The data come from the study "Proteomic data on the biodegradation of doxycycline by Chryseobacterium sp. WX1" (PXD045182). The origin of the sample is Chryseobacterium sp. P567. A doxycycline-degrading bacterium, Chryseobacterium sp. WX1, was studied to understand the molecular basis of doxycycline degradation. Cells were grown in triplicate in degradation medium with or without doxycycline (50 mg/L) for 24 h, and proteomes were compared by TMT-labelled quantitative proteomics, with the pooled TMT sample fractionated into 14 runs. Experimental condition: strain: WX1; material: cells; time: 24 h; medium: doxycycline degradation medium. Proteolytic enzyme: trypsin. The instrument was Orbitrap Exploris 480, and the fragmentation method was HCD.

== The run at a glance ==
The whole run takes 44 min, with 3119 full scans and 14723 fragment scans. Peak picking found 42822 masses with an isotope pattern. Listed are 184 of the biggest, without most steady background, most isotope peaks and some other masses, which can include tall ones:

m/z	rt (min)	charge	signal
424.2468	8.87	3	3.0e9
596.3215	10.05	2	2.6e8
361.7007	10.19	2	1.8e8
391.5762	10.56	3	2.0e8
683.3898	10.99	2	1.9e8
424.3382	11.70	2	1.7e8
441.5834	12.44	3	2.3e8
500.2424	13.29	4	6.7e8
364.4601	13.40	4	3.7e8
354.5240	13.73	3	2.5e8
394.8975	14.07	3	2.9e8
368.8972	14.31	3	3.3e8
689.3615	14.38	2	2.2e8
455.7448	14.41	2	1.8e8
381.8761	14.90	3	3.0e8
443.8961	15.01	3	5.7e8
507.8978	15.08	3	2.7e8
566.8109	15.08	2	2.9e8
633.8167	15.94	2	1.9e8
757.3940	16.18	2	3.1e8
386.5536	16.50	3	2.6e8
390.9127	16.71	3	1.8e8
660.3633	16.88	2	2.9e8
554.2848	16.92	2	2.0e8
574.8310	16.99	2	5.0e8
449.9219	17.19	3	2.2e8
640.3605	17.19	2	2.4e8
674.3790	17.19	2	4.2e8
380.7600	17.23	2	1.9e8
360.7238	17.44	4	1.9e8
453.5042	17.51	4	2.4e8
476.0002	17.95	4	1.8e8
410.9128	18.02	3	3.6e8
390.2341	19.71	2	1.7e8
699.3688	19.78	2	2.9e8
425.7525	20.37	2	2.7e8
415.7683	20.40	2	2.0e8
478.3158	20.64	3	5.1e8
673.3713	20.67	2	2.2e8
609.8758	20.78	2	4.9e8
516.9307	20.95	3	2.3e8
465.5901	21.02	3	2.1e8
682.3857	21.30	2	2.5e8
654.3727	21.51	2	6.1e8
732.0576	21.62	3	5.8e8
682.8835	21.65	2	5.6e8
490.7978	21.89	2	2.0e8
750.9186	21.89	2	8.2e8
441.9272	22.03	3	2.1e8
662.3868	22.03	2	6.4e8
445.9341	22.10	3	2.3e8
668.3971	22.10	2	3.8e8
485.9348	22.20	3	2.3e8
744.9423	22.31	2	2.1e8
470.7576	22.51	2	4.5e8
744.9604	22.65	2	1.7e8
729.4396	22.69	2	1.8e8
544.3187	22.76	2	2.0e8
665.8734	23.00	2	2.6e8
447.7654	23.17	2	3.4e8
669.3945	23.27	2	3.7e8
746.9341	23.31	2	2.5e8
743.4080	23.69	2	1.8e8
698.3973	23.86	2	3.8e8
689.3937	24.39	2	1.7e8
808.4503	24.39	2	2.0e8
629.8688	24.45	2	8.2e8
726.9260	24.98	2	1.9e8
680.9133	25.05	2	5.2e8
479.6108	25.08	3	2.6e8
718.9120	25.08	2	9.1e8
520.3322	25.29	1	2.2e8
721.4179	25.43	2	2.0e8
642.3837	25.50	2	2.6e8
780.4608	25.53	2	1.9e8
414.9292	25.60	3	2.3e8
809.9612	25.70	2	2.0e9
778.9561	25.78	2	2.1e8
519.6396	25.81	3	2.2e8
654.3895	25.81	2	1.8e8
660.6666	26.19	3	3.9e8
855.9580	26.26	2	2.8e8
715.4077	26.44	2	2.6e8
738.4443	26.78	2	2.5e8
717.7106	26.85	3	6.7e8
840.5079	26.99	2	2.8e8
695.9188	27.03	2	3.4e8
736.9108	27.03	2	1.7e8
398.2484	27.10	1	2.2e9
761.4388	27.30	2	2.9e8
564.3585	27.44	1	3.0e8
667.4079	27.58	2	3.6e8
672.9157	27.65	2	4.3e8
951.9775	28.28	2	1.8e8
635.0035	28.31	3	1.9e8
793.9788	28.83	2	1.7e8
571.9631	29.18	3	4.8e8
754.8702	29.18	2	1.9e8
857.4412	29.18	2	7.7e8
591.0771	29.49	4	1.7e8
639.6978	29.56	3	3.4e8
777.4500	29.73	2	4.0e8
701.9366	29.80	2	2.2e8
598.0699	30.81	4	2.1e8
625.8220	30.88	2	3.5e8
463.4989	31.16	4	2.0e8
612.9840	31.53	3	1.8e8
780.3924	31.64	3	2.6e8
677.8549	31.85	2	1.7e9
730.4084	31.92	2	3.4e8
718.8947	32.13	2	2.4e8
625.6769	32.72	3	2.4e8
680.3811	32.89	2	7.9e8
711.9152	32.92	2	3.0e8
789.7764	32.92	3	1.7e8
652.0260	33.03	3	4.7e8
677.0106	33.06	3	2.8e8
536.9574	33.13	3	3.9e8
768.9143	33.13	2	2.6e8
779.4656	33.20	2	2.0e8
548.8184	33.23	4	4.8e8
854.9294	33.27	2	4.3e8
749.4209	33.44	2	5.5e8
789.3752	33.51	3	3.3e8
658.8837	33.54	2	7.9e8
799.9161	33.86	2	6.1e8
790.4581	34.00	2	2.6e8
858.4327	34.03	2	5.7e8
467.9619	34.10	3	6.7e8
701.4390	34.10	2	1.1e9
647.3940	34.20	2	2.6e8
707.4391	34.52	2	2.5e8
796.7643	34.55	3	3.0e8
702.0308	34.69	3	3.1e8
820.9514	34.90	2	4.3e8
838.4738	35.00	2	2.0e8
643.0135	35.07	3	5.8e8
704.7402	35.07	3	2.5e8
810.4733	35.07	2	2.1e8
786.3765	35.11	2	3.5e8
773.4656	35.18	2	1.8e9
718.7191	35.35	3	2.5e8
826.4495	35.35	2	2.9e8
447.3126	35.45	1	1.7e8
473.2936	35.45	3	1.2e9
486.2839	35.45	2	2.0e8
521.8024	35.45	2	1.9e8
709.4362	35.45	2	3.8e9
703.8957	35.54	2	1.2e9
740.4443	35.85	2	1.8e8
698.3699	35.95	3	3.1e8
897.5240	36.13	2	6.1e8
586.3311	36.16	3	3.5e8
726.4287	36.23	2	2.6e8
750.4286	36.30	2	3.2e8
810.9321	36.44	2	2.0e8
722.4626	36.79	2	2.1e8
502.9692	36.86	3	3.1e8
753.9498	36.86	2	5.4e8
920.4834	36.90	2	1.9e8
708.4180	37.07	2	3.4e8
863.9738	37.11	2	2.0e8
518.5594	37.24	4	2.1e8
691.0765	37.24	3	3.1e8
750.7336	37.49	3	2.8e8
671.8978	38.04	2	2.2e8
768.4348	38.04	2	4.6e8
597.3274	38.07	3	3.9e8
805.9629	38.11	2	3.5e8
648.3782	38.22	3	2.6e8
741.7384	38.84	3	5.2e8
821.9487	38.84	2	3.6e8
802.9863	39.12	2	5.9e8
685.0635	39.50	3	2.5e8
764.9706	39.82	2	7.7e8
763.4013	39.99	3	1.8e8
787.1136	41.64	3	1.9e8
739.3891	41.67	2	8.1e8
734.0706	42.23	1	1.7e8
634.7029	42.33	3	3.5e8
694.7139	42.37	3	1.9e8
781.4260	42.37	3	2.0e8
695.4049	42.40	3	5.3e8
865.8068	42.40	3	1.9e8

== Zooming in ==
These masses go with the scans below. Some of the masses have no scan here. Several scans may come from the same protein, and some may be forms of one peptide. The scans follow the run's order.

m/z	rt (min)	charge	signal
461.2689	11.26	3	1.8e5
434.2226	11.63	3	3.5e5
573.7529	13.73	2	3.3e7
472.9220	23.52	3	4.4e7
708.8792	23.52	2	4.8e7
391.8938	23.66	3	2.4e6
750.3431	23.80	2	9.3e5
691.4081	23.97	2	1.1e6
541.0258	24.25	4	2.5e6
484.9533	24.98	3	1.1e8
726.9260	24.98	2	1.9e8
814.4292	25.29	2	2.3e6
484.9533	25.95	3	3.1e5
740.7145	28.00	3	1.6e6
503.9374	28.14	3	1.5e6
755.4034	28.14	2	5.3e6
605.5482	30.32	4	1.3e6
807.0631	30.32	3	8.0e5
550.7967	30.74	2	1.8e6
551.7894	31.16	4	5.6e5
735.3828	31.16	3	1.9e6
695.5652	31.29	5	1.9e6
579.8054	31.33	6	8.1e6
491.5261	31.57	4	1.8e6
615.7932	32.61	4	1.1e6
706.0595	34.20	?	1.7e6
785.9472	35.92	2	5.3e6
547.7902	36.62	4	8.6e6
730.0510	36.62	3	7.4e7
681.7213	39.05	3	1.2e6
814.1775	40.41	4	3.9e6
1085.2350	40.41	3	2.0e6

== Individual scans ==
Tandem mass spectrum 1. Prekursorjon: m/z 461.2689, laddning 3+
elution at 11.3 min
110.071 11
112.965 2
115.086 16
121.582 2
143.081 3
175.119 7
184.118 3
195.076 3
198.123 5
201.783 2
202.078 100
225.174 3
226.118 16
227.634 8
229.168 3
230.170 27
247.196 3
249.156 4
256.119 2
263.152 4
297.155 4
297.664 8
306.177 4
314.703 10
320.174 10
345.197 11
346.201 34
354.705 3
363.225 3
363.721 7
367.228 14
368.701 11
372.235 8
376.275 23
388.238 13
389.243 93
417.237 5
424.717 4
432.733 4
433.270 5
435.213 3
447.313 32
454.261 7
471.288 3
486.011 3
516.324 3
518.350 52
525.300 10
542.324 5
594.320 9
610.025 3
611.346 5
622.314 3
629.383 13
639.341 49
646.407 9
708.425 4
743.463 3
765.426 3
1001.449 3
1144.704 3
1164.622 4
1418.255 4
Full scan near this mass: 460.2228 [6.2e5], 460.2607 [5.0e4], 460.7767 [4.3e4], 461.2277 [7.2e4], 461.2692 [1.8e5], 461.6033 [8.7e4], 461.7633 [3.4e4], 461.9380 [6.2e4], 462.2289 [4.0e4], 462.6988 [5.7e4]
Sequences that fit: {"(+229.16)-HSANPQAAK(+229.16)": 0.99}
Source protein: DNA gyrase subunit A (gyrA, A0A411DIH4, Chryseobacterium indologenes)
Identified fragments: 518.350 = y3, 639.341 = b4, 447.313 = y2, 230.170 = intact tag, 376.275 = y1, 367.228 = b1, 629.383 = y4-NH3, 368.701 = b5^2+, 110.071 = H immonium, 320.174 = b4^2+, 525.300 = b3, 646.407 = y4, 372.235 = y5^2+, 227.634 = b2^2+, 363.721 = y5-NH3^2+, 454.261 = b2, 611.346 = a4, 263.152 = b3^2+, 297.155 = PQA internal, 432.733 = b6^2+, 622.314 = b4-NH3, 743.463 = y5, 184.118 = b1^2+

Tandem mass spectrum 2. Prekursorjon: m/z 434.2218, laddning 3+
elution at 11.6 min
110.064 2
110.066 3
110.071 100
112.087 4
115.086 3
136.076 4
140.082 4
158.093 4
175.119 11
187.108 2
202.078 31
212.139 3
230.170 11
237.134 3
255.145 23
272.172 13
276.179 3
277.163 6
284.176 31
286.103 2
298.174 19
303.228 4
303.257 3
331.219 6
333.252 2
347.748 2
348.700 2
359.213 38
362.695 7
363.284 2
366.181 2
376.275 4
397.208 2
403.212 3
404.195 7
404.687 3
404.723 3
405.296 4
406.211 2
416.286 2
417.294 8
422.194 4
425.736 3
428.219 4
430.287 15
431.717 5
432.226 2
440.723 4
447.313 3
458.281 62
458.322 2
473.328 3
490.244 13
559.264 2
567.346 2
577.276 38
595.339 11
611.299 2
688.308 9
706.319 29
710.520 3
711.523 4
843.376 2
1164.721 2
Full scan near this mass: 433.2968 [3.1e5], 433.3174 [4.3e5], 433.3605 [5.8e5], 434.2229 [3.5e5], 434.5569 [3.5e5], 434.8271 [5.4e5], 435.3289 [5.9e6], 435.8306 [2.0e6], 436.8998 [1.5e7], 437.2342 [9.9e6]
Sequences that fit: {"(+229.16)-EVHESSMPR": 0.99}
Source protein: Efflux RND transporter permease subunit (EU348_02275, A0A411DI43, Chryseobacterium indologenes)
Identified fragments: 110.071 = H immonium, 458.281 = b2, 577.276 = y5, 359.213 = b1, 706.319 = y6, 255.145 = y2-NH3, 298.174 = b3^2+, 430.287 = a2, 490.244 = y4, 272.172 = y2, 230.170 = intact tag, 175.119 = y1, 595.339 = b3, 688.308 = y6-H2O, 362.695 = b4^2+, 331.219 = a1, 158.093 = y1-NH3, 422.194 = y7^2+, 440.723 = b6-H2O^2+, 112.087 = R-NH3 immonium, 428.219 = precursor-H2O^3+, 403.212 = y3, 237.134 = VH internal, 559.264 = y5-H2O, 406.211 = b5^2+, 843.376 = y7, 567.346 = a3, 397.208 = b5-H2O^2+

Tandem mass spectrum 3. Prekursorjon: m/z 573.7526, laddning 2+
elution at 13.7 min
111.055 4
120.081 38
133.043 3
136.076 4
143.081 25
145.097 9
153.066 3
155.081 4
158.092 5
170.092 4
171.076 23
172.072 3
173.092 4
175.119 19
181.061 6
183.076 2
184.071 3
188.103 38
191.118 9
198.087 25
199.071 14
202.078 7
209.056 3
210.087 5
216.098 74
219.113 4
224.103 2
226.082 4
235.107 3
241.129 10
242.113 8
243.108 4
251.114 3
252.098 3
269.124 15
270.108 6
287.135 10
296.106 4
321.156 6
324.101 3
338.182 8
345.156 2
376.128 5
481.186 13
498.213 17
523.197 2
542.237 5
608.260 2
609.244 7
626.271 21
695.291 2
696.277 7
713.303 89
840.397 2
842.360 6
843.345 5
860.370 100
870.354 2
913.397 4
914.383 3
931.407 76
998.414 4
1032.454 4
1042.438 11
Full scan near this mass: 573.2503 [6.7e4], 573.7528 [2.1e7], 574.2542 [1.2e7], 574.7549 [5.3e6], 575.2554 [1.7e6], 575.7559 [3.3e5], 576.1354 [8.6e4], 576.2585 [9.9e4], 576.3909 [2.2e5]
Sequences that fit: {"NTAFSQC(+57.02)YR": 0.99}
Source protein: Serine--tRNA ligase (EU348_13285, A0A411DP65, Chryseobacterium indologenes)
Identified fragments: 860.370 = y6, 713.303 = y5, 931.407 = y7, 216.098 = b2, 120.081 = F immonium, 188.103 = a2, 198.087 = b2-H2O, 626.271 = y4, 175.119 = y1, 498.213 = y3, 269.124 = b3-H2O, 199.071 = b2-NH3, 481.186 = y3-NH3, 287.135 = b3, 145.097 = TA-CO internal, 191.118 = AF-CO internal, 338.182 = y2, 696.277 = y5-NH3, 609.244 = y4-NH3, 270.108 = b3-NH3, 321.156 = y2-NH3, 842.360 = y6-H2O, 843.345 = y6-NH3, 376.128 = SQC(+57.02) internal, 158.092 = y1-NH3, 296.106 = C(+57.02)Y-CO internal, 173.092 = TA internal, 1032.454 = y8, 155.081 = TA-H2O internal, 136.076 = Y immonium, 219.113 = AF internal, 913.397 = y7-H2O, 133.043 = C(cam) immonium, 914.383 = y7-NH3, 324.101 = C(+57.02)Y internal, 235.107 = FS internal, 695.291 = y5-H2O, 608.260 = y4-H2O, 523.197 = FSQC(+57.02) internal

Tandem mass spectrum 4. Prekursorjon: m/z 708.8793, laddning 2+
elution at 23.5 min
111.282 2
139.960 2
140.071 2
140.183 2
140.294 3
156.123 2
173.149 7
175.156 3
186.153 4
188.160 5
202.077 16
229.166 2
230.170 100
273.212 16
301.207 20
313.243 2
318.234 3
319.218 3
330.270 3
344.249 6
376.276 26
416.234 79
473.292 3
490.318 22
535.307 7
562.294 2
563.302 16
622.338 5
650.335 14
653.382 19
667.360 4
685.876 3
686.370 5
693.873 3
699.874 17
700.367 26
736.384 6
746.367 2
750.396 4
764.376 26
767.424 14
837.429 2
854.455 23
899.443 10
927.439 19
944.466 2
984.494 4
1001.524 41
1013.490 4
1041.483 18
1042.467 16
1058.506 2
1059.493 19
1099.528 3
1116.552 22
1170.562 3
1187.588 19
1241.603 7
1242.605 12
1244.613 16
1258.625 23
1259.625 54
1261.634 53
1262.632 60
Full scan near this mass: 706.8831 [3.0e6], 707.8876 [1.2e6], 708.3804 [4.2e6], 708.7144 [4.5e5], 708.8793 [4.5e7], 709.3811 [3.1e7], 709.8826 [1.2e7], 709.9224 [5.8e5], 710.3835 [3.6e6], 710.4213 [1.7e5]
Sequences that fit: {"(+229.16)-ADFSNYNK(+229.16)": 0.99}
Source protein: Peptidase S8 (EU348_16830, A0A411DQV9, Chryseobacterium indologenes)
Identified fragments: 230.170 = intact tag, 416.234 = b2, 1001.524 = y6, 376.276 = y1, 700.367 = precursor-NH3^2+, 764.376 = b5, 854.455 = y5, 490.318 = y2, 1116.552 = y7, 301.207 = b1, 927.439 = b6, 653.382 = y3, 1041.483 = b7, 699.874 = precursor-H2O^2+, 563.302 = b3, 273.212 = a1, 650.335 = b4, 767.424 = y4, 899.443 = a6, 535.307 = a3, 736.384 = a5, 622.338 = a4, 1013.490 = a7, 984.494 = y6-NH3, 750.396 = y4-NH3, 473.292 = y2-NH3, 1099.528 = y7-NH3, 746.367 = b5-H2O, 837.429 = y5-NH3

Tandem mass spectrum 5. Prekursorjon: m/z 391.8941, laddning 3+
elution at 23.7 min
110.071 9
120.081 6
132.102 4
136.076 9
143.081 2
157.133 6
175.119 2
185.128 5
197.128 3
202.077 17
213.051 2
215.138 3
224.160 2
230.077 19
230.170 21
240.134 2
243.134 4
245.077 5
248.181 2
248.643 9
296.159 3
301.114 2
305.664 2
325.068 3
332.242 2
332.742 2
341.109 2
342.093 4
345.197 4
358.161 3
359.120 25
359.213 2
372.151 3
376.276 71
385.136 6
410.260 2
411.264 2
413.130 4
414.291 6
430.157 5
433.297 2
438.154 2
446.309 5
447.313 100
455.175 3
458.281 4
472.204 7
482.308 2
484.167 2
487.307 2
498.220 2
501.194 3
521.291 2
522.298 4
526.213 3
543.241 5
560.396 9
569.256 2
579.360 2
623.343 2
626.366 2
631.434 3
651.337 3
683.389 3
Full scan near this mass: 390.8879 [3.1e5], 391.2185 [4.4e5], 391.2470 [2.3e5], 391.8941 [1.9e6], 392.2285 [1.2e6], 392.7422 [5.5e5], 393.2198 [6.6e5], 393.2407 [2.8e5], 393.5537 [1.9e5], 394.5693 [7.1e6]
Sequences that fit: {"NDEIAAIAK(+229.16)": 0.99}
Source protein: DNA gyrase subunit A (gyrA, A0A411DIH4, Chryseobacterium indologenes)
Identified fragments: 447.313 = y2, 376.276 = y1, 359.120 = b3, 230.170 = intact tag, 230.077 = b2, 560.396 = y3, 472.204 = b4, 157.133 = IA-CO internal, 245.077 = DE internal, 185.128 = IA internal, 543.241 = b5, 342.093 = b3-NH3, 243.134 = EI internal, 631.434 = y4, 358.161 = DEI internal, 526.213 = b5-NH3, 215.138 = EI-CO internal, 455.175 = b4-NH3, 213.051 = b2-NH3, 224.160 = y2^2+, 143.081 = AA internal, 341.109 = b3-H2O

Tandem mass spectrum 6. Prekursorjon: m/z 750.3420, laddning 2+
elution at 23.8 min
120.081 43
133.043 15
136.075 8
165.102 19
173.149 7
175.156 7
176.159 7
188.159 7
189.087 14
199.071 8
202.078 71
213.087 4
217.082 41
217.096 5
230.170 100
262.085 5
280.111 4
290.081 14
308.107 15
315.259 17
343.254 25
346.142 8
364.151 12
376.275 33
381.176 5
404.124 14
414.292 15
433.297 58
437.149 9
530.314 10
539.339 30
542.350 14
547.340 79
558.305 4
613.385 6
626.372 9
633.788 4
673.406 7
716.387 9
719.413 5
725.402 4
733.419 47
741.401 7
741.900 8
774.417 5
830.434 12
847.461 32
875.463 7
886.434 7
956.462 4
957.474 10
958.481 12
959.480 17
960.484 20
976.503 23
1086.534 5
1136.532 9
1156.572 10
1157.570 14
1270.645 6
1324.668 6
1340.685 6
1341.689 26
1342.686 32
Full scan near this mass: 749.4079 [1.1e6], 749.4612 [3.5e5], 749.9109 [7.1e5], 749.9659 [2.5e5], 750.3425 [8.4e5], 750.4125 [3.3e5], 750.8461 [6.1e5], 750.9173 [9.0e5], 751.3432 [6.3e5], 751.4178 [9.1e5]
Sequences that fit: {"SEFC(+57.02)ENWNGK(+229.16)": 0.99}
Source protein: Phosphoribosylglycinamide formyltransferase (purN, A0A411DLZ7, Chryseobacterium indologenes)
Identified fragments: 230.170 = intact tag, 547.340 = y3, 433.297 = y2, 733.419 = y4, 120.081 = F immonium, 217.082 = b2, 376.275 = y1, 847.461 = y5, 976.503 = y6, 960.484 = y6-NH3 13C, 959.480 = y6-NH3, 133.043 = C(cam) immonium, 308.107 = FC(+57.02) internal, 290.081 = C(+57.02)E internal, 189.087 = a2, 404.124 = C(+57.02)EN internal, 364.151 = b3, 830.434 = y5-NH3, 530.314 = y3-NH3, 437.149 = EFC(+57.02) internal, 716.387 = y4-NH3, 1136.532 = y7, 199.071 = b2-H2O, 346.142 = b3-H2O, 262.085 = C(+57.02)E-CO internal, 633.788 = y8-NH3^2+, 280.111 = FC(+57.02)-CO internal

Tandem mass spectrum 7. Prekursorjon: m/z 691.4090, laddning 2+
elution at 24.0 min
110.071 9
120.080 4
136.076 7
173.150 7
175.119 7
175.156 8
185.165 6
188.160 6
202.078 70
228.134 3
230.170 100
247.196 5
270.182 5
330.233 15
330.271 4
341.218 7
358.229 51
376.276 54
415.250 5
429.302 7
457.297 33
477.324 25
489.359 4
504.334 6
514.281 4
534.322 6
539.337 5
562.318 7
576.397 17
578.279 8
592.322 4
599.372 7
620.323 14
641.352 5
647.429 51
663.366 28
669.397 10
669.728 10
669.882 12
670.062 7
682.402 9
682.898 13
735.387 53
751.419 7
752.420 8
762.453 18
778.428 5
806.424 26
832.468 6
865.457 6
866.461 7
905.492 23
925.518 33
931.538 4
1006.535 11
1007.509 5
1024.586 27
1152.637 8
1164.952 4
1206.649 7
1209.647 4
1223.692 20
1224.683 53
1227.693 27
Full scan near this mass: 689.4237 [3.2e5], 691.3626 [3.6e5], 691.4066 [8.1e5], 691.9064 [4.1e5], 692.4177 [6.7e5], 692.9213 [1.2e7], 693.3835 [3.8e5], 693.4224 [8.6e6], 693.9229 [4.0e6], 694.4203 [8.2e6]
Sequences that fit: {"(+229.16)-QVYDAVTK(+229.16)": 0.99}
Source protein: Efflux RND transporter permease subunit (EU348_02275, A0A411DI43, Chryseobacterium indologenes)
Identified fragments: 230.170 = intact tag, 376.276 = y1, 735.387 = b4, 647.429 = y4, 358.229 = b1, 457.297 = b2, 925.518 = y6, 1024.586 = y7, 806.424 = b5, 477.324 = y2, 905.492 = b6, 762.453 = y5, 576.397 = y3, 330.233 = a1, 682.898 = precursor-NH3^2+, 1006.535 = b7, 682.402 = precursor-H2O^2+, 136.076 = Y immonium, 429.302 = a2, 778.428 = a5

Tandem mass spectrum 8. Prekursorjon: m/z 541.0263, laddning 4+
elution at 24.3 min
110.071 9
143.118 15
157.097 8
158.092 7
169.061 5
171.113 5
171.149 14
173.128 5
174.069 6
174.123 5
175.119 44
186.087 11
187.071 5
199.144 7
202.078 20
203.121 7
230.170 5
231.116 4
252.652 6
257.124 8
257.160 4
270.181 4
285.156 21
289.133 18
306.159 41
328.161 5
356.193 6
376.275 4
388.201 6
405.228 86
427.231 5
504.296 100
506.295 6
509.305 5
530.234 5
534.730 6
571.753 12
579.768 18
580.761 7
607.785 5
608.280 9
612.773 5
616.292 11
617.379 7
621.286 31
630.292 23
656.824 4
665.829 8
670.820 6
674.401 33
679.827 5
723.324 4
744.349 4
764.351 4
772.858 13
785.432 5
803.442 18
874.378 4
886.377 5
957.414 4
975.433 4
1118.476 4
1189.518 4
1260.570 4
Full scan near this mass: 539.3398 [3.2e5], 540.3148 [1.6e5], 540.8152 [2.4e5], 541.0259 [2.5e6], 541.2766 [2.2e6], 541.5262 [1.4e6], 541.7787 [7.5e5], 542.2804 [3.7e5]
Sequences that fit: {"VGQAALNHHDDTVEGIVVMR": 0.99}
Source protein: Efflux RND transporter permease subunit (EU348_02275, A0A411DI43, Chryseobacterium indologenes)
Identified fragments: 504.296 = y4, 405.228 = y3, 175.119 = y1, 306.159 = y2, 674.401 = y6, 621.286 = b12-H2O^2+, 630.292 = b12^2+, 285.156 = b3, 803.442 = y7, 579.768 = b11^2+, 289.133 = y2-NH3, 143.118 = GI-CO internal, 171.149 = VV-CO internal, 772.858 = b15^2+, 186.087 = GQ internal, 110.071 = H immonium, 157.097 = b2, 257.124 = GQA internal, 199.144 = VV internal, 617.379 = y5, 158.092 = y1-NH3, 203.121 = VM-CO internal, 388.201 = y3-NH3, 252.652 = y4^2+, 356.193 = b4, 670.820 = b13-H2O^2+, 171.113 = GI internal, 169.061 = EG-H2O internal, 785.432 = y7-H2O, 187.071 = EG internal, 427.231 = b5, 679.827 = b13^2+, 328.161 = GQAA internal, 257.160 = a3, 231.116 = VM internal, 744.349 = b14^2+, 270.181 = GIV internal, 764.351 = b15-NH3^2+

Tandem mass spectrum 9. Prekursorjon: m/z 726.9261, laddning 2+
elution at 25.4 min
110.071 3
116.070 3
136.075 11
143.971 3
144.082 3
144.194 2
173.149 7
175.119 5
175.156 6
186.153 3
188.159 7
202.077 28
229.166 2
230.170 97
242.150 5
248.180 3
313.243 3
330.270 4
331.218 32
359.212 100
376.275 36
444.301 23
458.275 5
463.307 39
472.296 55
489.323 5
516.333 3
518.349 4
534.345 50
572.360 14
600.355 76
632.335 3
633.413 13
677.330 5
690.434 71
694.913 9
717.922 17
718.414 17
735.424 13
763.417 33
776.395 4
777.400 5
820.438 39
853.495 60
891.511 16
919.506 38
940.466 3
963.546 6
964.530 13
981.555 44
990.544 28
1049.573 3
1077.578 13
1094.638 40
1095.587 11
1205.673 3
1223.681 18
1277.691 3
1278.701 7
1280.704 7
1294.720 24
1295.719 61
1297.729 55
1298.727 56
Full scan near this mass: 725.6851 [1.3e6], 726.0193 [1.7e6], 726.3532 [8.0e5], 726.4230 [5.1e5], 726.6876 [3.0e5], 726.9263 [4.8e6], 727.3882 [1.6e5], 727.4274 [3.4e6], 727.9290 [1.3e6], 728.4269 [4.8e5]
Sequences that fit: {"(+229.16)-EIQYGVASK(+229.16)": 0.99}
Source protein: a variant or close relative of Peptidase S8 (EU348_16830, A0A411DQV9, Chryseobacterium indologenes)
Identified fragments: 359.212 = b1, 230.170 = intact tag, 600.355 = b3, 690.434 = y5, 853.495 = y6, 472.296 = b2, 534.345 = y3, 981.555 = y7, 1094.638 = y8, 463.307 = y2, 820.438 = b5, 919.506 = b6, 376.275 = y1, 763.417 = b4, 331.218 = a1, 990.544 = b7, 444.301 = a2, 718.414 = precursor-NH3^2+, 717.922 = precursor-H2O^2+, 891.511 = a6, 572.360 = a3, 1077.578 = b8, 735.424 = a4, 633.413 = y4, 964.530 = y7-NH3, 136.075 = Y immonium, 963.546 = y7-H2O, 242.150 = IQ internal, 516.333 = y3-H2O

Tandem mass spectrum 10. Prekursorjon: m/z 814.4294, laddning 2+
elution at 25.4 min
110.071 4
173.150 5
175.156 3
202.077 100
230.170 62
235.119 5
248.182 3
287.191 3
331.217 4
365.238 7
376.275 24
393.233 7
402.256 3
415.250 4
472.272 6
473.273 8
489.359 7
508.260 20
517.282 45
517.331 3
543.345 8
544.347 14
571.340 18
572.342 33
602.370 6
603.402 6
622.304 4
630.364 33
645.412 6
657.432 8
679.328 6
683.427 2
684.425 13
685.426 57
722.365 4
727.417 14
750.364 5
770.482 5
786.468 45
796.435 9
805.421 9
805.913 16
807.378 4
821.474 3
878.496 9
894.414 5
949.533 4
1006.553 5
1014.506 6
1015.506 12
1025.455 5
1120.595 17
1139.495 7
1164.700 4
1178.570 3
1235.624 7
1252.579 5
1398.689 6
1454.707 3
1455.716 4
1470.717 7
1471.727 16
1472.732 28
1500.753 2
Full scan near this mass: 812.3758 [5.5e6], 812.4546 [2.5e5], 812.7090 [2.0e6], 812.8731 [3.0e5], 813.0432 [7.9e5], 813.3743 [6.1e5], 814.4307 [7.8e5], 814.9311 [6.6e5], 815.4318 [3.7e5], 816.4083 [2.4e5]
Sequences that fit: {"(+229.16)-YDNGAGSMNLK(+229.16)": 0.99}
Source protein: Vgr family protein (AOB46_10625, A0A0N0IWC2, Chryseobacterium indologenes)
Identified fragments: 230.170 = intact tag, 376.275 = y1, 508.260 = b2, 1120.595 = y9, 805.913 = precursor-NH3^2+, 805.421 = precursor-H2O^2+, 878.496 = y6, 1139.495 = b9, 1235.624 = y10, 489.359 = y2, 365.238 = a1, 393.233 = b1, 603.402 = y3, 679.328 = b4, 1252.579 = b10, 750.364 = b5, 894.414 = b7, 1006.553 = y8, 1025.455 = b8, 949.533 = y7, 622.304 = b3, 807.378 = b6, 722.365 = a5, 821.474 = y5

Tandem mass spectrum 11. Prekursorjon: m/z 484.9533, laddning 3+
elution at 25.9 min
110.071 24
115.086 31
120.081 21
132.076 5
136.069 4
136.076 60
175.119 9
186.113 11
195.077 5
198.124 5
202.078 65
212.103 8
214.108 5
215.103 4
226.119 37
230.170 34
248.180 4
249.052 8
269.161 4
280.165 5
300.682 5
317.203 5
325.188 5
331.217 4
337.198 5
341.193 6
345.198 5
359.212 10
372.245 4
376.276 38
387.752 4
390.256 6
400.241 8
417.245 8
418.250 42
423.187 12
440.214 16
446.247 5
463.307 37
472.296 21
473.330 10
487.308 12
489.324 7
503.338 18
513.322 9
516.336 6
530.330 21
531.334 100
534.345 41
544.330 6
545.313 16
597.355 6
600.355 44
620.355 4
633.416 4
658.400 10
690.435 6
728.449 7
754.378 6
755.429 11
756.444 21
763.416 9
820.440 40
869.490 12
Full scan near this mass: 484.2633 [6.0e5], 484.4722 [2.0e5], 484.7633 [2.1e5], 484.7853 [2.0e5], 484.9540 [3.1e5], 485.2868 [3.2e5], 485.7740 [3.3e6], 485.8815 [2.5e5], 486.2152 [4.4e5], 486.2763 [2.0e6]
The same neutral mass as scan 9, in a different charge state. The peaks in common include that scan's b3, b4, b5, y1, y2, y3, y4 and y5.
Sequences that fit: {"(+229.16)-EIQYGVASK(+229.16)": 0.99}
Source protein: a variant or close relative of Peptidase S8 (EU348_16830, A0A411DQV9, Chryseobacterium indologenes)
Identified fragments: 136.076 = Y immonium, 600.355 = b3, 418.250 = y6-H2O^2+, 534.345 = y3, 820.440 = b5, 376.276 = y1, 463.307 = y2, 230.170 = intact tag, 472.296 = b2, 359.212 = b1, 763.416 = b4, 690.435 = y5, 516.336 = y3-H2O, 331.217 = a1, 633.416 = y4

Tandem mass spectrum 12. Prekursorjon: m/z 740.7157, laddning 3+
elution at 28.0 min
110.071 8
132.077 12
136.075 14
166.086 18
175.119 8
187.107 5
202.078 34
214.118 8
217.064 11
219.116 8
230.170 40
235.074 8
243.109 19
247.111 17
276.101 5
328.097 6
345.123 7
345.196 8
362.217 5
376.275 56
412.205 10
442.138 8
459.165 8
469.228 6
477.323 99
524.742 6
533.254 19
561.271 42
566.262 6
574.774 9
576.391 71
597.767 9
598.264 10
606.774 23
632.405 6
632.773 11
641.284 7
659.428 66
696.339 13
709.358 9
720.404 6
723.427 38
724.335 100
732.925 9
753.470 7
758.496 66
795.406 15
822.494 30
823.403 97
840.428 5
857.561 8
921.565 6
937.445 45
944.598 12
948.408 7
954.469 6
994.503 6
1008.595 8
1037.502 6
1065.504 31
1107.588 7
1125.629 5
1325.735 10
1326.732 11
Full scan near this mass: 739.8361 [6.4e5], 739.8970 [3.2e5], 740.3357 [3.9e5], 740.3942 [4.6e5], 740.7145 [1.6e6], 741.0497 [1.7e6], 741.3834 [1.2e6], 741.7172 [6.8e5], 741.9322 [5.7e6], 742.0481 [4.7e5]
Sequences that fit: {"(+229.16)-DSEYVNQM(+15.99)SVVM(+15.99)VTK(+229.16)": 0.99}
Source protein: DNA gyrase subunit A (gyrA, A0A411DIH4, Chryseobacterium indologenes)
Identified fragments: 724.335 = b4, 477.323 = y2, 823.403 = b5, 576.391 = y3, 659.428 = y4-CH4SO, 758.496 = y5-CH4SO, 376.275 = y1, 937.445 = b6, 561.271 = b3, 230.170 = intact tag, 723.427 = y4, 1065.504 = b7, 822.494 = y5, 243.109 = NQ internal, 247.111 = VM(+15.99) internal, 795.406 = a5, 136.075 = Y immonium, 696.339 = a4, 944.598 = y7-CH4SO, 217.064 = M(+15.99)S-H2O internal, 1008.595 = y7, 214.118 = VN internal, 857.561 = y6-CH4SO, 345.196 = b1, 219.116 = VM(+15.99)-CO internal, 235.074 = M(+15.99)S internal, 921.565 = y6, 362.217 = y4^2+, 276.101 = QM(+15.99) internal, 187.107 = SV internal

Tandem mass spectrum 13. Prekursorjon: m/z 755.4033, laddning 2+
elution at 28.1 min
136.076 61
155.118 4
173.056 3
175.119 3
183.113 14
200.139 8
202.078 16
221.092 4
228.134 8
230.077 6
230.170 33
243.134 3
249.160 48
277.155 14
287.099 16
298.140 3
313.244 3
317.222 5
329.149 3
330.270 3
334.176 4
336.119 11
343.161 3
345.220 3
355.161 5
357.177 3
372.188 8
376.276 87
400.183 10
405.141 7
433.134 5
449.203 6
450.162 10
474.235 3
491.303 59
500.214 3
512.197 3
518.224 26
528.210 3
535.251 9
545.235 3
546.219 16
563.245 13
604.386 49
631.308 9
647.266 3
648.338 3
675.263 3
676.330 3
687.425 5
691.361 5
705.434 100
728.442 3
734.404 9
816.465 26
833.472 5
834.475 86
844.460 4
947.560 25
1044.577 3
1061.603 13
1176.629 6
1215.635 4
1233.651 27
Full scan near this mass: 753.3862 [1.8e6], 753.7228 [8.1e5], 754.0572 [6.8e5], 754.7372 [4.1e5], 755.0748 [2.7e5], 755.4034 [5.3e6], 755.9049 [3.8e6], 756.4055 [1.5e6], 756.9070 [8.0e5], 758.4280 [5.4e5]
Sequences that fit: {"IYGDNLETLDK(+229.16)": 0.99}
Source protein: Efflux RND transporter permease subunit (EU348_02275, A0A411DI43, Chryseobacterium indologenes)
Identified fragments: 705.434 = y4, 376.276 = y1, 834.475 = y5, 136.076 = Y immonium, 491.303 = y2, 604.386 = y3, 249.160 = a2, 230.170 = intact tag, 1233.651 = y9, 816.465 = y5-H2O, 947.560 = y6, 546.219 = b5-NH3, 287.099 = GDN internal, 277.155 = b2, 1061.603 = y7, 563.245 = b5, 336.119 = YGD internal, 450.162 = YGDN internal, 400.183 = GDNL internal, 535.251 = a5, 200.139 = NL-CO internal, 228.134 = NL internal, 1176.629 = y8, 230.077 = DN internal, 449.203 = b4, 687.425 = y4-H2O, 334.176 = b3, 221.092 = YG internal, 1215.635 = y9-H2O, 343.161 = DNL internal, 648.338 = a6, 1044.577 = y7-NH3, 676.330 = b6, 545.235 = b5-H2O, 243.134 = LE internal, 173.056 = GD internal, 357.177 = NLE internal

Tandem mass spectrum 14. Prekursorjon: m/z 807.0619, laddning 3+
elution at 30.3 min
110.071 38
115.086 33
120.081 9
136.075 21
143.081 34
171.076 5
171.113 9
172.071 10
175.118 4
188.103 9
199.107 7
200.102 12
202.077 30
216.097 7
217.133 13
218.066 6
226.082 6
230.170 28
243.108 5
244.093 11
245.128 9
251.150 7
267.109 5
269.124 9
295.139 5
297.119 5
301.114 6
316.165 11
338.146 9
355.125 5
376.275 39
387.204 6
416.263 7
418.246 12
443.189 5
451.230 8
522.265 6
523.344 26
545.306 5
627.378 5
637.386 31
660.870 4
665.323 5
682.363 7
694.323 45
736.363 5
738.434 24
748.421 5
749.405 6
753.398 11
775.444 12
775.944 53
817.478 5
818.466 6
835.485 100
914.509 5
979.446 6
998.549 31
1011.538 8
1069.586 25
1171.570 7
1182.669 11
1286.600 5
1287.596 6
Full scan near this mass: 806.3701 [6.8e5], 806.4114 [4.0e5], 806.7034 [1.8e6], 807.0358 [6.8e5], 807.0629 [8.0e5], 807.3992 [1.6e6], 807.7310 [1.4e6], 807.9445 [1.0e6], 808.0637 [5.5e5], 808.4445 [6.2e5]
Sequences that fit: {"AAGNENEDVAEHLAYPTNFK(+229.16)": 0.99}
Source protein: Peptidase S8 (EU348_16830, A0A411DQV9, Chryseobacterium indologenes)
Identified fragments: 835.485 = y5, 376.275 = y1, 110.071 = H immonium, 143.081 = b2, 115.086 = a2, 998.549 = y6, 637.386 = y3, 230.170 = intact tag, 523.344 = y2, 1069.586 = y7, 738.434 = y4, 136.075 = Y immonium, 200.102 = b3, 418.246 = y5^2+, 244.093 = NE internal, 1182.669 = y8, 172.071 = GN internal, 120.081 = F immonium, 188.103 = TN-CO internal, 338.146 = AEH internal, 171.113 = VA internal, 451.230 = AEHL internal, 216.097 = TN internal, 251.150 = HL internal, 199.107 = PT internal, 301.114 = GNE internal, 818.466 = y5-NH3, 226.082 = NE-H2O internal, 817.478 = y5-H2O, 443.189 = b5, 267.109 = EH internal, 297.119 = b4-NH3, 243.108 = AGN internal

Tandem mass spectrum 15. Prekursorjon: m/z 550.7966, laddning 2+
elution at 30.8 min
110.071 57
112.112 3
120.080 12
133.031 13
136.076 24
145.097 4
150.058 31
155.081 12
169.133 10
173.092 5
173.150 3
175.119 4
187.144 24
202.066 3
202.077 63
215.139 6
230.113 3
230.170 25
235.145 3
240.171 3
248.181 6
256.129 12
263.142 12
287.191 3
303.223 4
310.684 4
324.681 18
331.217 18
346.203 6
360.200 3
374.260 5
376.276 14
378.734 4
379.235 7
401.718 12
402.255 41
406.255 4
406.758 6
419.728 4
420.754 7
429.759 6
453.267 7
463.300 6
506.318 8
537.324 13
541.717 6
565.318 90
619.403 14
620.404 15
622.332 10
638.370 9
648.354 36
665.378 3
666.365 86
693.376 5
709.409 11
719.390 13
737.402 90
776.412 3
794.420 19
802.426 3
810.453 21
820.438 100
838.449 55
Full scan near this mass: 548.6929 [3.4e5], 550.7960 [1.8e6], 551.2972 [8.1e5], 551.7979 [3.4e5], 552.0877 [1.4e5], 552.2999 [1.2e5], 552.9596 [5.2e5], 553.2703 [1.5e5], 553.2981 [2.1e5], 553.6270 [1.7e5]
Sequences that fit: not identified

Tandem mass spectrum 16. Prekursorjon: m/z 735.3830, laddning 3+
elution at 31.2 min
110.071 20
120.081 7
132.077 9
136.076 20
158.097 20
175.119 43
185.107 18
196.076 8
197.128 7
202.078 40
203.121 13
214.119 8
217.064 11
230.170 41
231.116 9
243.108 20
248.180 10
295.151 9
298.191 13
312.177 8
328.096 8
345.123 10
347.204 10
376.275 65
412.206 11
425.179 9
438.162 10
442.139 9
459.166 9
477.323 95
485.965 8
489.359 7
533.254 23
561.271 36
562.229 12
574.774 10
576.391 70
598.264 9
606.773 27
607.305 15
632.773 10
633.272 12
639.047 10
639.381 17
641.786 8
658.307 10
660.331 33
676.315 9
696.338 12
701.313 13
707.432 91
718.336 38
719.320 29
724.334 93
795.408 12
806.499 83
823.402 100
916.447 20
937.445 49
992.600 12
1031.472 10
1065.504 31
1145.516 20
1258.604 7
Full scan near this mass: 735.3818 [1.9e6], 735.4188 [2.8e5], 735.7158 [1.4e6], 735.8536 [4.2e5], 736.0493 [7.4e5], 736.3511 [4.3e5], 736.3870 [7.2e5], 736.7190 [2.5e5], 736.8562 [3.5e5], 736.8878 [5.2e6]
Relative to scan 12, the neutral mass is about 16.00 Da lighter. Shared peaks include scan 12's b3, b4, b5, b6, b7, y1, y2 and y3. Shifted by that mass: scan 12's y4 to 707.432, y5 to 806.499, y7 to 992.600.
Sequences that fit: {"(+229.16)-DSEYVNQM(+15.99)SVVMVTK(+229.16)": 0.99}
Source protein: DNA gyrase subunit A (gyrA, A0A411DIH4, Chryseobacterium indologenes)
Identified fragments: 823.402 = b5, 477.323 = y2, 724.334 = b4, 707.432 = y4, 806.499 = y5, 576.391 = y3, 376.275 = y1, 937.445 = b6, 230.170 = intact tag, 561.271 = b3, 1065.504 = b7, 243.108 = NQ internal, 136.076 = Y immonium, 203.121 = VM-CO internal, 795.408 = a5, 696.338 = a4, 992.600 = y7, 231.116 = VM internal, 214.119 = VN internal

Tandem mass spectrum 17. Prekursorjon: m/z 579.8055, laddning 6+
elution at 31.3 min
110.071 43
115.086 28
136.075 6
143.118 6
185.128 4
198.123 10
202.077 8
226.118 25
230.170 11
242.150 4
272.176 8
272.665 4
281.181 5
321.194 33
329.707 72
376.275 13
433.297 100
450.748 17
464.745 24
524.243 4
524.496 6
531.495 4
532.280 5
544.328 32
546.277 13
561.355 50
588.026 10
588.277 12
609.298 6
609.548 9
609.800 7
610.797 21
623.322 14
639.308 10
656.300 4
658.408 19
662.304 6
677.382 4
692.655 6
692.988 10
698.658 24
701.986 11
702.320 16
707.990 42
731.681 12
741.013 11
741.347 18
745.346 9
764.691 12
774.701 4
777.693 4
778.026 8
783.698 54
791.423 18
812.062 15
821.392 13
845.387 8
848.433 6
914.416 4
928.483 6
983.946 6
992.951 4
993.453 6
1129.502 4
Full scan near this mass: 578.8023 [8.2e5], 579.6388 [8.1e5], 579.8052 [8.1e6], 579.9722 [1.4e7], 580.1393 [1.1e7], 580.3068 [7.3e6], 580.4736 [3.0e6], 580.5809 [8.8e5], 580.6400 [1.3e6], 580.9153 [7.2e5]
Sequences that fit: {"(+229.16)-IYGNNHYEGPDAEHGTHVAGIIAGLPQGK(+229.16)": 0.99}
Source protein: Peptidase S8 (EU348_16830, A0A411DQV9, Chryseobacterium indologenes)
Identified fragments: 433.297 = y2, 329.707 = y4^2+, 783.698 = b20^3+, 561.355 = y3, 110.071 = H immonium, 707.990 = b17^3+, 321.194 = y4-NH3^2+, 544.328 = y3-NH3, 226.118 = PQ internal, 464.745 = b6^2+, 610.797 = b8^2+, 658.408 = y4, 791.423 = b5, 741.347 = b18^3+ 13C, 546.277 = b7^2+, 821.392 = b21^3+, 376.275 = y1, 764.691 = b19^3+, 741.013 = b18^3+, 230.170 = intact tag, 639.308 = b9^2+, 198.123 = PQ-CO internal, 745.346 = b11^2+, 845.387 = b13^2+, 928.483 = b6, 993.453 = b16^2+ 13C, 662.304 = b16^3+, 136.075 = Y immonium, 983.946 = b16-H2O^2+, 281.181 = y3^2+, 992.951 = b16^2+, 185.128 = IA internal, 242.150 = AGI internal, 272.665 = y3-NH3^2+, 677.382 = b4

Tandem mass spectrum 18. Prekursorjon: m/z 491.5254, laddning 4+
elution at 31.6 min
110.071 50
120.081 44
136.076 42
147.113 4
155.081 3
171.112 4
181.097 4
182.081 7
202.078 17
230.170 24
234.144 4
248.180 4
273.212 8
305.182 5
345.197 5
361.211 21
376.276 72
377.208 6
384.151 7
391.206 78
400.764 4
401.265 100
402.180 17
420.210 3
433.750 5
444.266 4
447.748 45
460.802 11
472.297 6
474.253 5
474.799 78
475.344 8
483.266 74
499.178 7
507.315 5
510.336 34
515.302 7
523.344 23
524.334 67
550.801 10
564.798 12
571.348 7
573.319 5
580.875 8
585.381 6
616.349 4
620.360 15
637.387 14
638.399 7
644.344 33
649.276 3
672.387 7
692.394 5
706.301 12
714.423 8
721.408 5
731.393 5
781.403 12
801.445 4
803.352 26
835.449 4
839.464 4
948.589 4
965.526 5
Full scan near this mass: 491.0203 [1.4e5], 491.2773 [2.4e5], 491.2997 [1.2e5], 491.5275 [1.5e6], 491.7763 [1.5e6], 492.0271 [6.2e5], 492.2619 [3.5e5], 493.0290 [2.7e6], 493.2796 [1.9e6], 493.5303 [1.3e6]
Against scan 14, the neutral mass is about 456.09 Da lighter. Shared peaks include scan 14's y1, y2 and y3.
Sequences that fit: {"(+229.16)-DVAEHLAYPTNFK(+229.16)": 0.90}
Source protein: Peptidase S8 (EU348_16830, A0A411DQV9, Chryseobacterium indologenes)
Identified fragments: 391.206 = b5^2+, 483.266 = b7^2+, 376.276 = y1, 110.071 = H immonium, 447.748 = b6^2+, 120.081 = F immonium, 136.076 = Y immonium, 644.344 = b4, 230.170 = intact tag, 523.344 = y2, 361.211 = y4-NH3^2+, 620.360 = y3-NH3, 637.387 = y3, 781.403 = b5, 564.798 = b8^2+, 515.302 = b3, 965.526 = b7, 721.408 = y4-NH3, 345.197 = b1, 444.266 = b2, 171.112 = VA internal, 616.349 = a4

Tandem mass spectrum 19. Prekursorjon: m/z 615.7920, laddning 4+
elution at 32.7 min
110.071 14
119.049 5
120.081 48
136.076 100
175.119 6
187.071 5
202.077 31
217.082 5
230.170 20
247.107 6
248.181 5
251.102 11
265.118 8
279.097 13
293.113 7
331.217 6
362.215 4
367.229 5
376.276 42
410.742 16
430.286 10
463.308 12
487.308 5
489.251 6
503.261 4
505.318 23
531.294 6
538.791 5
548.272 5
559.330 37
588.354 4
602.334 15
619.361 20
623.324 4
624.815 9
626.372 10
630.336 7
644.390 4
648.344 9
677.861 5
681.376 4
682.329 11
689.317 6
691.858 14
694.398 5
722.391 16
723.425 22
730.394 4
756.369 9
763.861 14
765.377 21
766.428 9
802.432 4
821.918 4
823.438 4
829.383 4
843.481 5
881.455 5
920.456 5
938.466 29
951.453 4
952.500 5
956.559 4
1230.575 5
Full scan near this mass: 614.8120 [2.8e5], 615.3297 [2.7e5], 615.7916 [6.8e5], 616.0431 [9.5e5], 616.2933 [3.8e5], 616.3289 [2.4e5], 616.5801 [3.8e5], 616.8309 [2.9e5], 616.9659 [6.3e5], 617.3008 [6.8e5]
Sequences that fit: {"(+229.16)-TVEYTDYEYDADFNEK(+229.16)": 0.99}
Source protein: DUF4836 family protein (EU348_18380, A0A411DRQ7, Chryseobacterium indologenes)
Identified fragments: 136.076 = Y immonium, 120.081 = F immonium, 376.276 = y1, 559.330 = b3, 938.466 = b6, 505.318 = y2, 230.170 = intact tag, 619.361 = y3, 722.391 = b4, 602.334 = y3-NH3, 279.097 = DY internal, 251.102 = DY-CO internal, 430.286 = b2, 766.428 = y4, 265.118 = YT internal, 293.113 = EY internal, 331.217 = b1, 247.107 = YT-H2O internal, 187.071 = DA internal, 217.082 = TD internal, 487.308 = y2-H2O, 1230.575 = b8, 881.455 = y5, 952.500 = y6, 694.398 = a4, 920.456 = b6-H2O, 823.438 = b5

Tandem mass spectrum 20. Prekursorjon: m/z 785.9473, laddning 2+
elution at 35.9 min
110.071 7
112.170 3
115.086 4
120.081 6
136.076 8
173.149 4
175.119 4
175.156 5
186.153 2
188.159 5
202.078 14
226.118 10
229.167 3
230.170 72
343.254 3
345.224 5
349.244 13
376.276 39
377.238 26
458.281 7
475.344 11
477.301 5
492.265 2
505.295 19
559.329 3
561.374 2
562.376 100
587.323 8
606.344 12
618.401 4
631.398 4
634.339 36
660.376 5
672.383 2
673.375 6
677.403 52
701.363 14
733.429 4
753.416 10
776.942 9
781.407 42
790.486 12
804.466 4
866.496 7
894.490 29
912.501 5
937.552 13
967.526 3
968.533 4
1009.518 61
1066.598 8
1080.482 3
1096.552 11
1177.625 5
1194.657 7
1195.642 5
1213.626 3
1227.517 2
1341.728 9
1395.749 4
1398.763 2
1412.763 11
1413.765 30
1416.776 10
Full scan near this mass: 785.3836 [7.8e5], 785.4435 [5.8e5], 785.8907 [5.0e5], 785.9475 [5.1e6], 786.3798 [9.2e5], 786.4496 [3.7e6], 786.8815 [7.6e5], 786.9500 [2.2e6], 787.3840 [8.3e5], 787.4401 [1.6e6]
Sequences that fit: {"(+229.16)-FQEFIN(+0.98)SVK(+229.16)": 0.99}
Source protein: DUF4836 family protein (EU348_18380, A0A411DRQ7, Chryseobacterium indologenes)
Identified fragments: 562.376 = y3, 230.170 = intact tag, 1009.518 = b6, 677.403 = y4, 781.407 = b4, 376.276 = y1, 634.339 = b3, 894.490 = b5, 377.238 = b1, 505.295 = b2, 937.552 = y6, 349.244 = a1, 790.486 = y5, 606.344 = a3, 1096.552 = b7, 475.344 = y2, 753.416 = a4, 776.942 = precursor-H2O^2+, 1066.598 = y7, 1194.657 = y8, 866.496 = a5, 120.081 = F immonium, 477.301 = a2, 660.376 = y4-NH3

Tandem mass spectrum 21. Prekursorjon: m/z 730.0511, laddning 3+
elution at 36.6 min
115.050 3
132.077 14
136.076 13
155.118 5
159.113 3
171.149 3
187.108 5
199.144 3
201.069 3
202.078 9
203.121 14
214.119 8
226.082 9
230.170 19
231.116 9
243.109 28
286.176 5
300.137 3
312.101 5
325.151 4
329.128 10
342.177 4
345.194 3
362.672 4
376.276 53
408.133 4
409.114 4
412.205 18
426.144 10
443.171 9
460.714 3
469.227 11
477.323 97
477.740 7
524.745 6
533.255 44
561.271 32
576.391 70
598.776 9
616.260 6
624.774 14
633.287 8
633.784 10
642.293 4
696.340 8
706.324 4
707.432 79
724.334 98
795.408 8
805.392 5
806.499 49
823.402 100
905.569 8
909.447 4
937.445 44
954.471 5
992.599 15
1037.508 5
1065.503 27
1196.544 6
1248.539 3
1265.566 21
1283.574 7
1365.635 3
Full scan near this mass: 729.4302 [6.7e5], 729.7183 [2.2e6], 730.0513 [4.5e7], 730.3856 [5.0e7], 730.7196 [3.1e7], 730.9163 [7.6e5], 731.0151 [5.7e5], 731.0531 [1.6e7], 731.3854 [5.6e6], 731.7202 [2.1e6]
Compared with scan 16, this peptide measures about 16.00 Da lighter. Shared peaks include scan 16's b6, b7, y1, y2, y3, y4, y5 and y7.
Sequences that fit: {"(+229.16)-DSEYVNQMSVVMVTK(+229.16)": 0.99}
Source protein: DNA gyrase subunit A (gyrA, A0A411DIH4, Chryseobacterium indologenes)
Identified fragments: 823.402 = b5, 724.334 = b4, 477.323 = y2, 707.432 = y4, 576.391 = y3, 376.276 = y1, 806.499 = y5, 937.445 = b6, 561.271 = b3, 243.109 = NQ internal, 1065.503 = b7, 1265.566 = b9-H2O, 230.170 = intact tag, 992.599 = y7, 203.121 = VM-CO internal, 136.076 = Y immonium, 231.116 = VM internal, 214.119 = VN internal, 905.569 = y6, 795.408 = a5, 696.340 = a4, 1283.574 = b9, 1196.544 = b8, 286.176 = SVV internal, 187.108 = SV internal, 805.392 = b5-H2O, 1037.508 = a7, 706.324 = b4-H2O, 342.177 = VNQ internal, 909.447 = a6, 159.113 = SV-CO internal, 199.144 = VV internal, 345.194 = b1, 171.149 = VV-CO internal

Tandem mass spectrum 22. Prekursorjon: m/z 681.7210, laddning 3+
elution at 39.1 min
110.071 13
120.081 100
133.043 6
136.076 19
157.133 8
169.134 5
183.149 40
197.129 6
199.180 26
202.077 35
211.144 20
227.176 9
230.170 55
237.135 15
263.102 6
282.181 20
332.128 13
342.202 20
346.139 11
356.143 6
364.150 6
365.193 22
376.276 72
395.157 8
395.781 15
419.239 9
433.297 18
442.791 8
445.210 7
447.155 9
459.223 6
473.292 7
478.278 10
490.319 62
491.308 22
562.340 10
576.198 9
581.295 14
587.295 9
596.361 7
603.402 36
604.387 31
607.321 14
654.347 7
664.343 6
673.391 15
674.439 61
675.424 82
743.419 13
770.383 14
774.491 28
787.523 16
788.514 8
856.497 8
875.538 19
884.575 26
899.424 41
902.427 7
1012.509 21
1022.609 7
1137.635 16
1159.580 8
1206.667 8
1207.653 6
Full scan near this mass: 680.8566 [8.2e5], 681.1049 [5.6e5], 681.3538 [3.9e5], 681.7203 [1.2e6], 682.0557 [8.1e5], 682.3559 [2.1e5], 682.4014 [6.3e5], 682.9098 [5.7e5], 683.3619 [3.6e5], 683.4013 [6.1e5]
Sequences that fit: {"VHQIEYEIFPIAINK(+229.16)": 0.95}
Source protein: Phosphoribosylglycinamide formyltransferase (purN, A0A411DLZ7, Chryseobacterium indologenes)
Identified fragments: 120.081 = F immonium, 376.276 = y1, 490.319 = y2, 674.439 = y4, 230.170 = intact tag, 899.424 = b7, 183.149 = PI-CO internal, 603.402 = y3, 884.575 = y6, 365.193 = b3, 1012.509 = b8, 282.181 = PIA internal, 211.144 = PI internal, 136.076 = Y immonium, 787.523 = y5, 237.135 = b2, 770.383 = b6, 607.321 = b5, 110.071 = H immonium, 478.278 = b4, 1159.580 = b9, 442.791 = y6^2+, 473.292 = y2-NH3

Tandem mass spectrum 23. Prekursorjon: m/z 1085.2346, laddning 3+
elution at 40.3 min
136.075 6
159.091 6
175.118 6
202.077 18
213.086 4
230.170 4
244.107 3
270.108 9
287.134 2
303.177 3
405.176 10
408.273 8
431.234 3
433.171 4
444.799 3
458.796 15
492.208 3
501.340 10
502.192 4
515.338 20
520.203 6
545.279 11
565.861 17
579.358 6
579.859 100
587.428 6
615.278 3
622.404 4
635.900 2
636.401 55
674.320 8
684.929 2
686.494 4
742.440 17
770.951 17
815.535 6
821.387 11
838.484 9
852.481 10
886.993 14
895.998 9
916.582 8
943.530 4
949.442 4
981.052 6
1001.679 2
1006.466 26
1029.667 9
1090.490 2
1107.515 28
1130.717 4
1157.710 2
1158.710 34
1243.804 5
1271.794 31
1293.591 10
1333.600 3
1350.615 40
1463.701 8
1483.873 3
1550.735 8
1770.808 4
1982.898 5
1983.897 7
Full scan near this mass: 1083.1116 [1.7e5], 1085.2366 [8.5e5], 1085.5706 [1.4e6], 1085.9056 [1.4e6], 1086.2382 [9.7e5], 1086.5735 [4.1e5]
Sequences that fit: {"(+229.16)-K(+229.16)VETIELPDGYSIGWTGQFENQQR": 0.99}
Source protein: Efflux RND transporter permease subunit (EU348_02275, A0A411DI43, Chryseobacterium indologenes)
Identified fragments: 579.859 = b6^2+, 636.401 = b7^2+, 1350.615 = y11, 1158.710 = b6, 1271.794 = b7, 1107.515 = y9, 1006.466 = y8, 515.338 = b5^2+, 770.951 = b10^2+, 742.440 = b9^2+, 458.796 = b4^2+, 886.993 = b12-H2O^2+, 545.279 = y4, 821.387 = y6, 405.176 = QFE internal, 1293.591 = y10, 852.481 = b11^2+, 895.998 = b12^2+, 1029.667 = b5, 270.108 = PDG internal, 674.320 = y5, 1550.735 = y13, 1463.701 = y12, 916.582 = b4, 408.273 = b3^2+, 1983.897 = y17 13C, 815.535 = b3, 136.075 = Y immonium, 520.203 = PDGYS internal, 159.091 = W immonium, 175.118 = y1, 981.052 = b14^2+, 587.428 = b1, 1982.898 = y17, 1243.804 = a7, 213.086 = PD internal, 433.171 = PDGY internal, 1770.808 = y15, 943.530 = b13-H2O^2+, 230.170 = intact tag, 949.442 = y7, 1130.717 = a6, 686.494 = b2, 303.177 = y2, 1333.600 = y11-NH3, 244.107 = GW internal, 1483.873 = b9, 431.234 = y3, 1090.490 = y9-NH3, 287.134 = TGQ internal, 684.929 = b8^2+, 1001.679 = a5

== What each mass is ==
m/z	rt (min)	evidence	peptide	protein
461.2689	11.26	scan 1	(+229.16)-HSANPQAAK(+229.16)	gyrA
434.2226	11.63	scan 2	(+229.16)-EVHESSMPR	Efflux RND transporter permease subunit (A0A411DI43)
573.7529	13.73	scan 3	NTAFSQC(+57.02)YR	Serine--tRNA ligase (A0A411DP65)
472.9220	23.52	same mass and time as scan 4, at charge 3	(+229.16)-ADFSNYNK(+229.16)	Peptidase S8 (A0A411DQV9)
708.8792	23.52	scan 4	(+229.16)-ADFSNYNK(+229.16)	Peptidase S8 (A0A411DQV9)
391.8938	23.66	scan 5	NDEIAAIAK(+229.16)	gyrA
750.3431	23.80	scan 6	SEFC(+57.02)ENWNGK(+229.16)	purN
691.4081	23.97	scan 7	(+229.16)-QVYDAVTK(+229.16)	Efflux RND transporter permease subunit (A0A411DI43)
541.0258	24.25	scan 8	VGQAALNHHDDTVEGIVVMR	Efflux RND transporter permease subunit (A0A411DI43)
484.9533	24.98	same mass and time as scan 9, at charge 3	(+229.16)-EIQYGVASK(+229.16)	a variant or close relative of Peptidase S8 (A0A411DQV9)
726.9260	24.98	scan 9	(+229.16)-EIQYGVASK(+229.16)	a variant or close relative of Peptidase S8 (A0A411DQV9)
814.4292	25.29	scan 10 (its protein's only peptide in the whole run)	(+229.16)-YDNGAGSMNLK(+229.16)	Vgr family protein (A0A0N0IWC2) (rests on one peptide)
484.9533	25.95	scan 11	(+229.16)-EIQYGVASK(+229.16)	a variant or close relative of Peptidase S8 (A0A411DQV9)
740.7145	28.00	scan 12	(+229.16)-DSEYVNQM(+15.99)SVVM(+15.99)VTK(+229.16)	gyrA
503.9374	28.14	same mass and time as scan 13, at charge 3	IYGDNLETLDK(+229.16)	Efflux RND transporter permease subunit (A0A411DI43)
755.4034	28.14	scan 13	IYGDNLETLDK(+229.16)	Efflux RND transporter permease subunit (A0A411DI43)
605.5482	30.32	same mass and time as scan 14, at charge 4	AAGNENEDVAEHLAYPTNFK(+229.16)	Peptidase S8 (A0A411DQV9)
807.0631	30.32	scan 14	AAGNENEDVAEHLAYPTNFK(+229.16)	Peptidase S8 (A0A411DQV9)
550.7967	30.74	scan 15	unlabelled	-
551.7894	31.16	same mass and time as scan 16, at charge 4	(+229.16)-DSEYVNQM(+15.99)SVVMVTK(+229.16)	gyrA
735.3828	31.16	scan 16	(+229.16)-DSEYVNQM(+15.99)SVVMVTK(+229.16)	gyrA
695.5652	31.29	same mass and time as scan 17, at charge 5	(+229.16)-IYGNNHYEGPDAEHGTHVAGIIAGLPQGK(+229.16)	Peptidase S8 (A0A411DQV9)
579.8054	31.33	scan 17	(+229.16)-IYGNNHYEGPDAEHGTHVAGIIAGLPQGK(+229.16)	Peptidase S8 (A0A411DQV9)
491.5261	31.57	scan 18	(+229.16)-DVAEHLAYPTNFK(+229.16)	Peptidase S8 (A0A411DQV9)
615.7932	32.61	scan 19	(+229.16)-TVEYTDYEYDADFNEK(+229.16)	DUF4836 family protein (A0A411DRQ7)
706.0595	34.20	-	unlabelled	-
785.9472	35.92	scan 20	(+229.16)-FQEFIN(+0.98)SVK(+229.16)	DUF4836 family protein (A0A411DRQ7)
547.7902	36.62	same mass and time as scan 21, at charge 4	(+229.16)-DSEYVNQMSVVMVTK(+229.16)	gyrA
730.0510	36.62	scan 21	(+229.16)-DSEYVNQMSVVMVTK(+229.16)	gyrA
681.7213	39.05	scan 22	VHQIEYEIFPIAINK(+229.16)	purN
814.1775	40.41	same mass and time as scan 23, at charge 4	(+229.16)-K(+229.16)VETIELPDGYSIGWTGQFENQQR	Efflux RND transporter permease subunit (A0A411DI43)
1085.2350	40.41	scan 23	(+229.16)-K(+229.16)VETIELPDGYSIGWTGQFENQQR	Efflux RND transporter permease subunit (A0A411DI43)

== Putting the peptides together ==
- Scans 1, 5, 12, 16 and 21: 3 peptides of DNA gyrase subunit A (gyrA, A0A411DIH4, Chryseobacterium indologenes). These scans cover residues 400-408, 609-623 and 804-812 of its 864 residues.
- Scans 2, 7, 8, 13 and 23: 5 peptides of Efflux RND transporter permease subunit (EU348_02275, A0A411DI43, Chryseobacterium indologenes). These scans cover residues 204-211, 262-290, 682-692 and 840-863 of its 1032 residues.
- Scans 4, 9, 11, 14, 17 and 18: 5 peptides of Peptidase S8 (EU348_16830, A0A411DQV9, Chryseobacterium indologenes) or of its close relatives.
- Scans 6 and 22: 2 peptides of Phosphoribosylglycinamide formyltransferase (purN, A0A411DLZ7, Chryseobacterium indologenes). These scans cover residues 89-98 and 169-183 of its 188 residues.
- Scans 19 and 20: 2 peptides of DUF4836 family protein (EU348_18380, A0A411DRQ7, Chryseobacterium indologenes). These scans cover residues 109-117 and 469-484 of its 672 residues.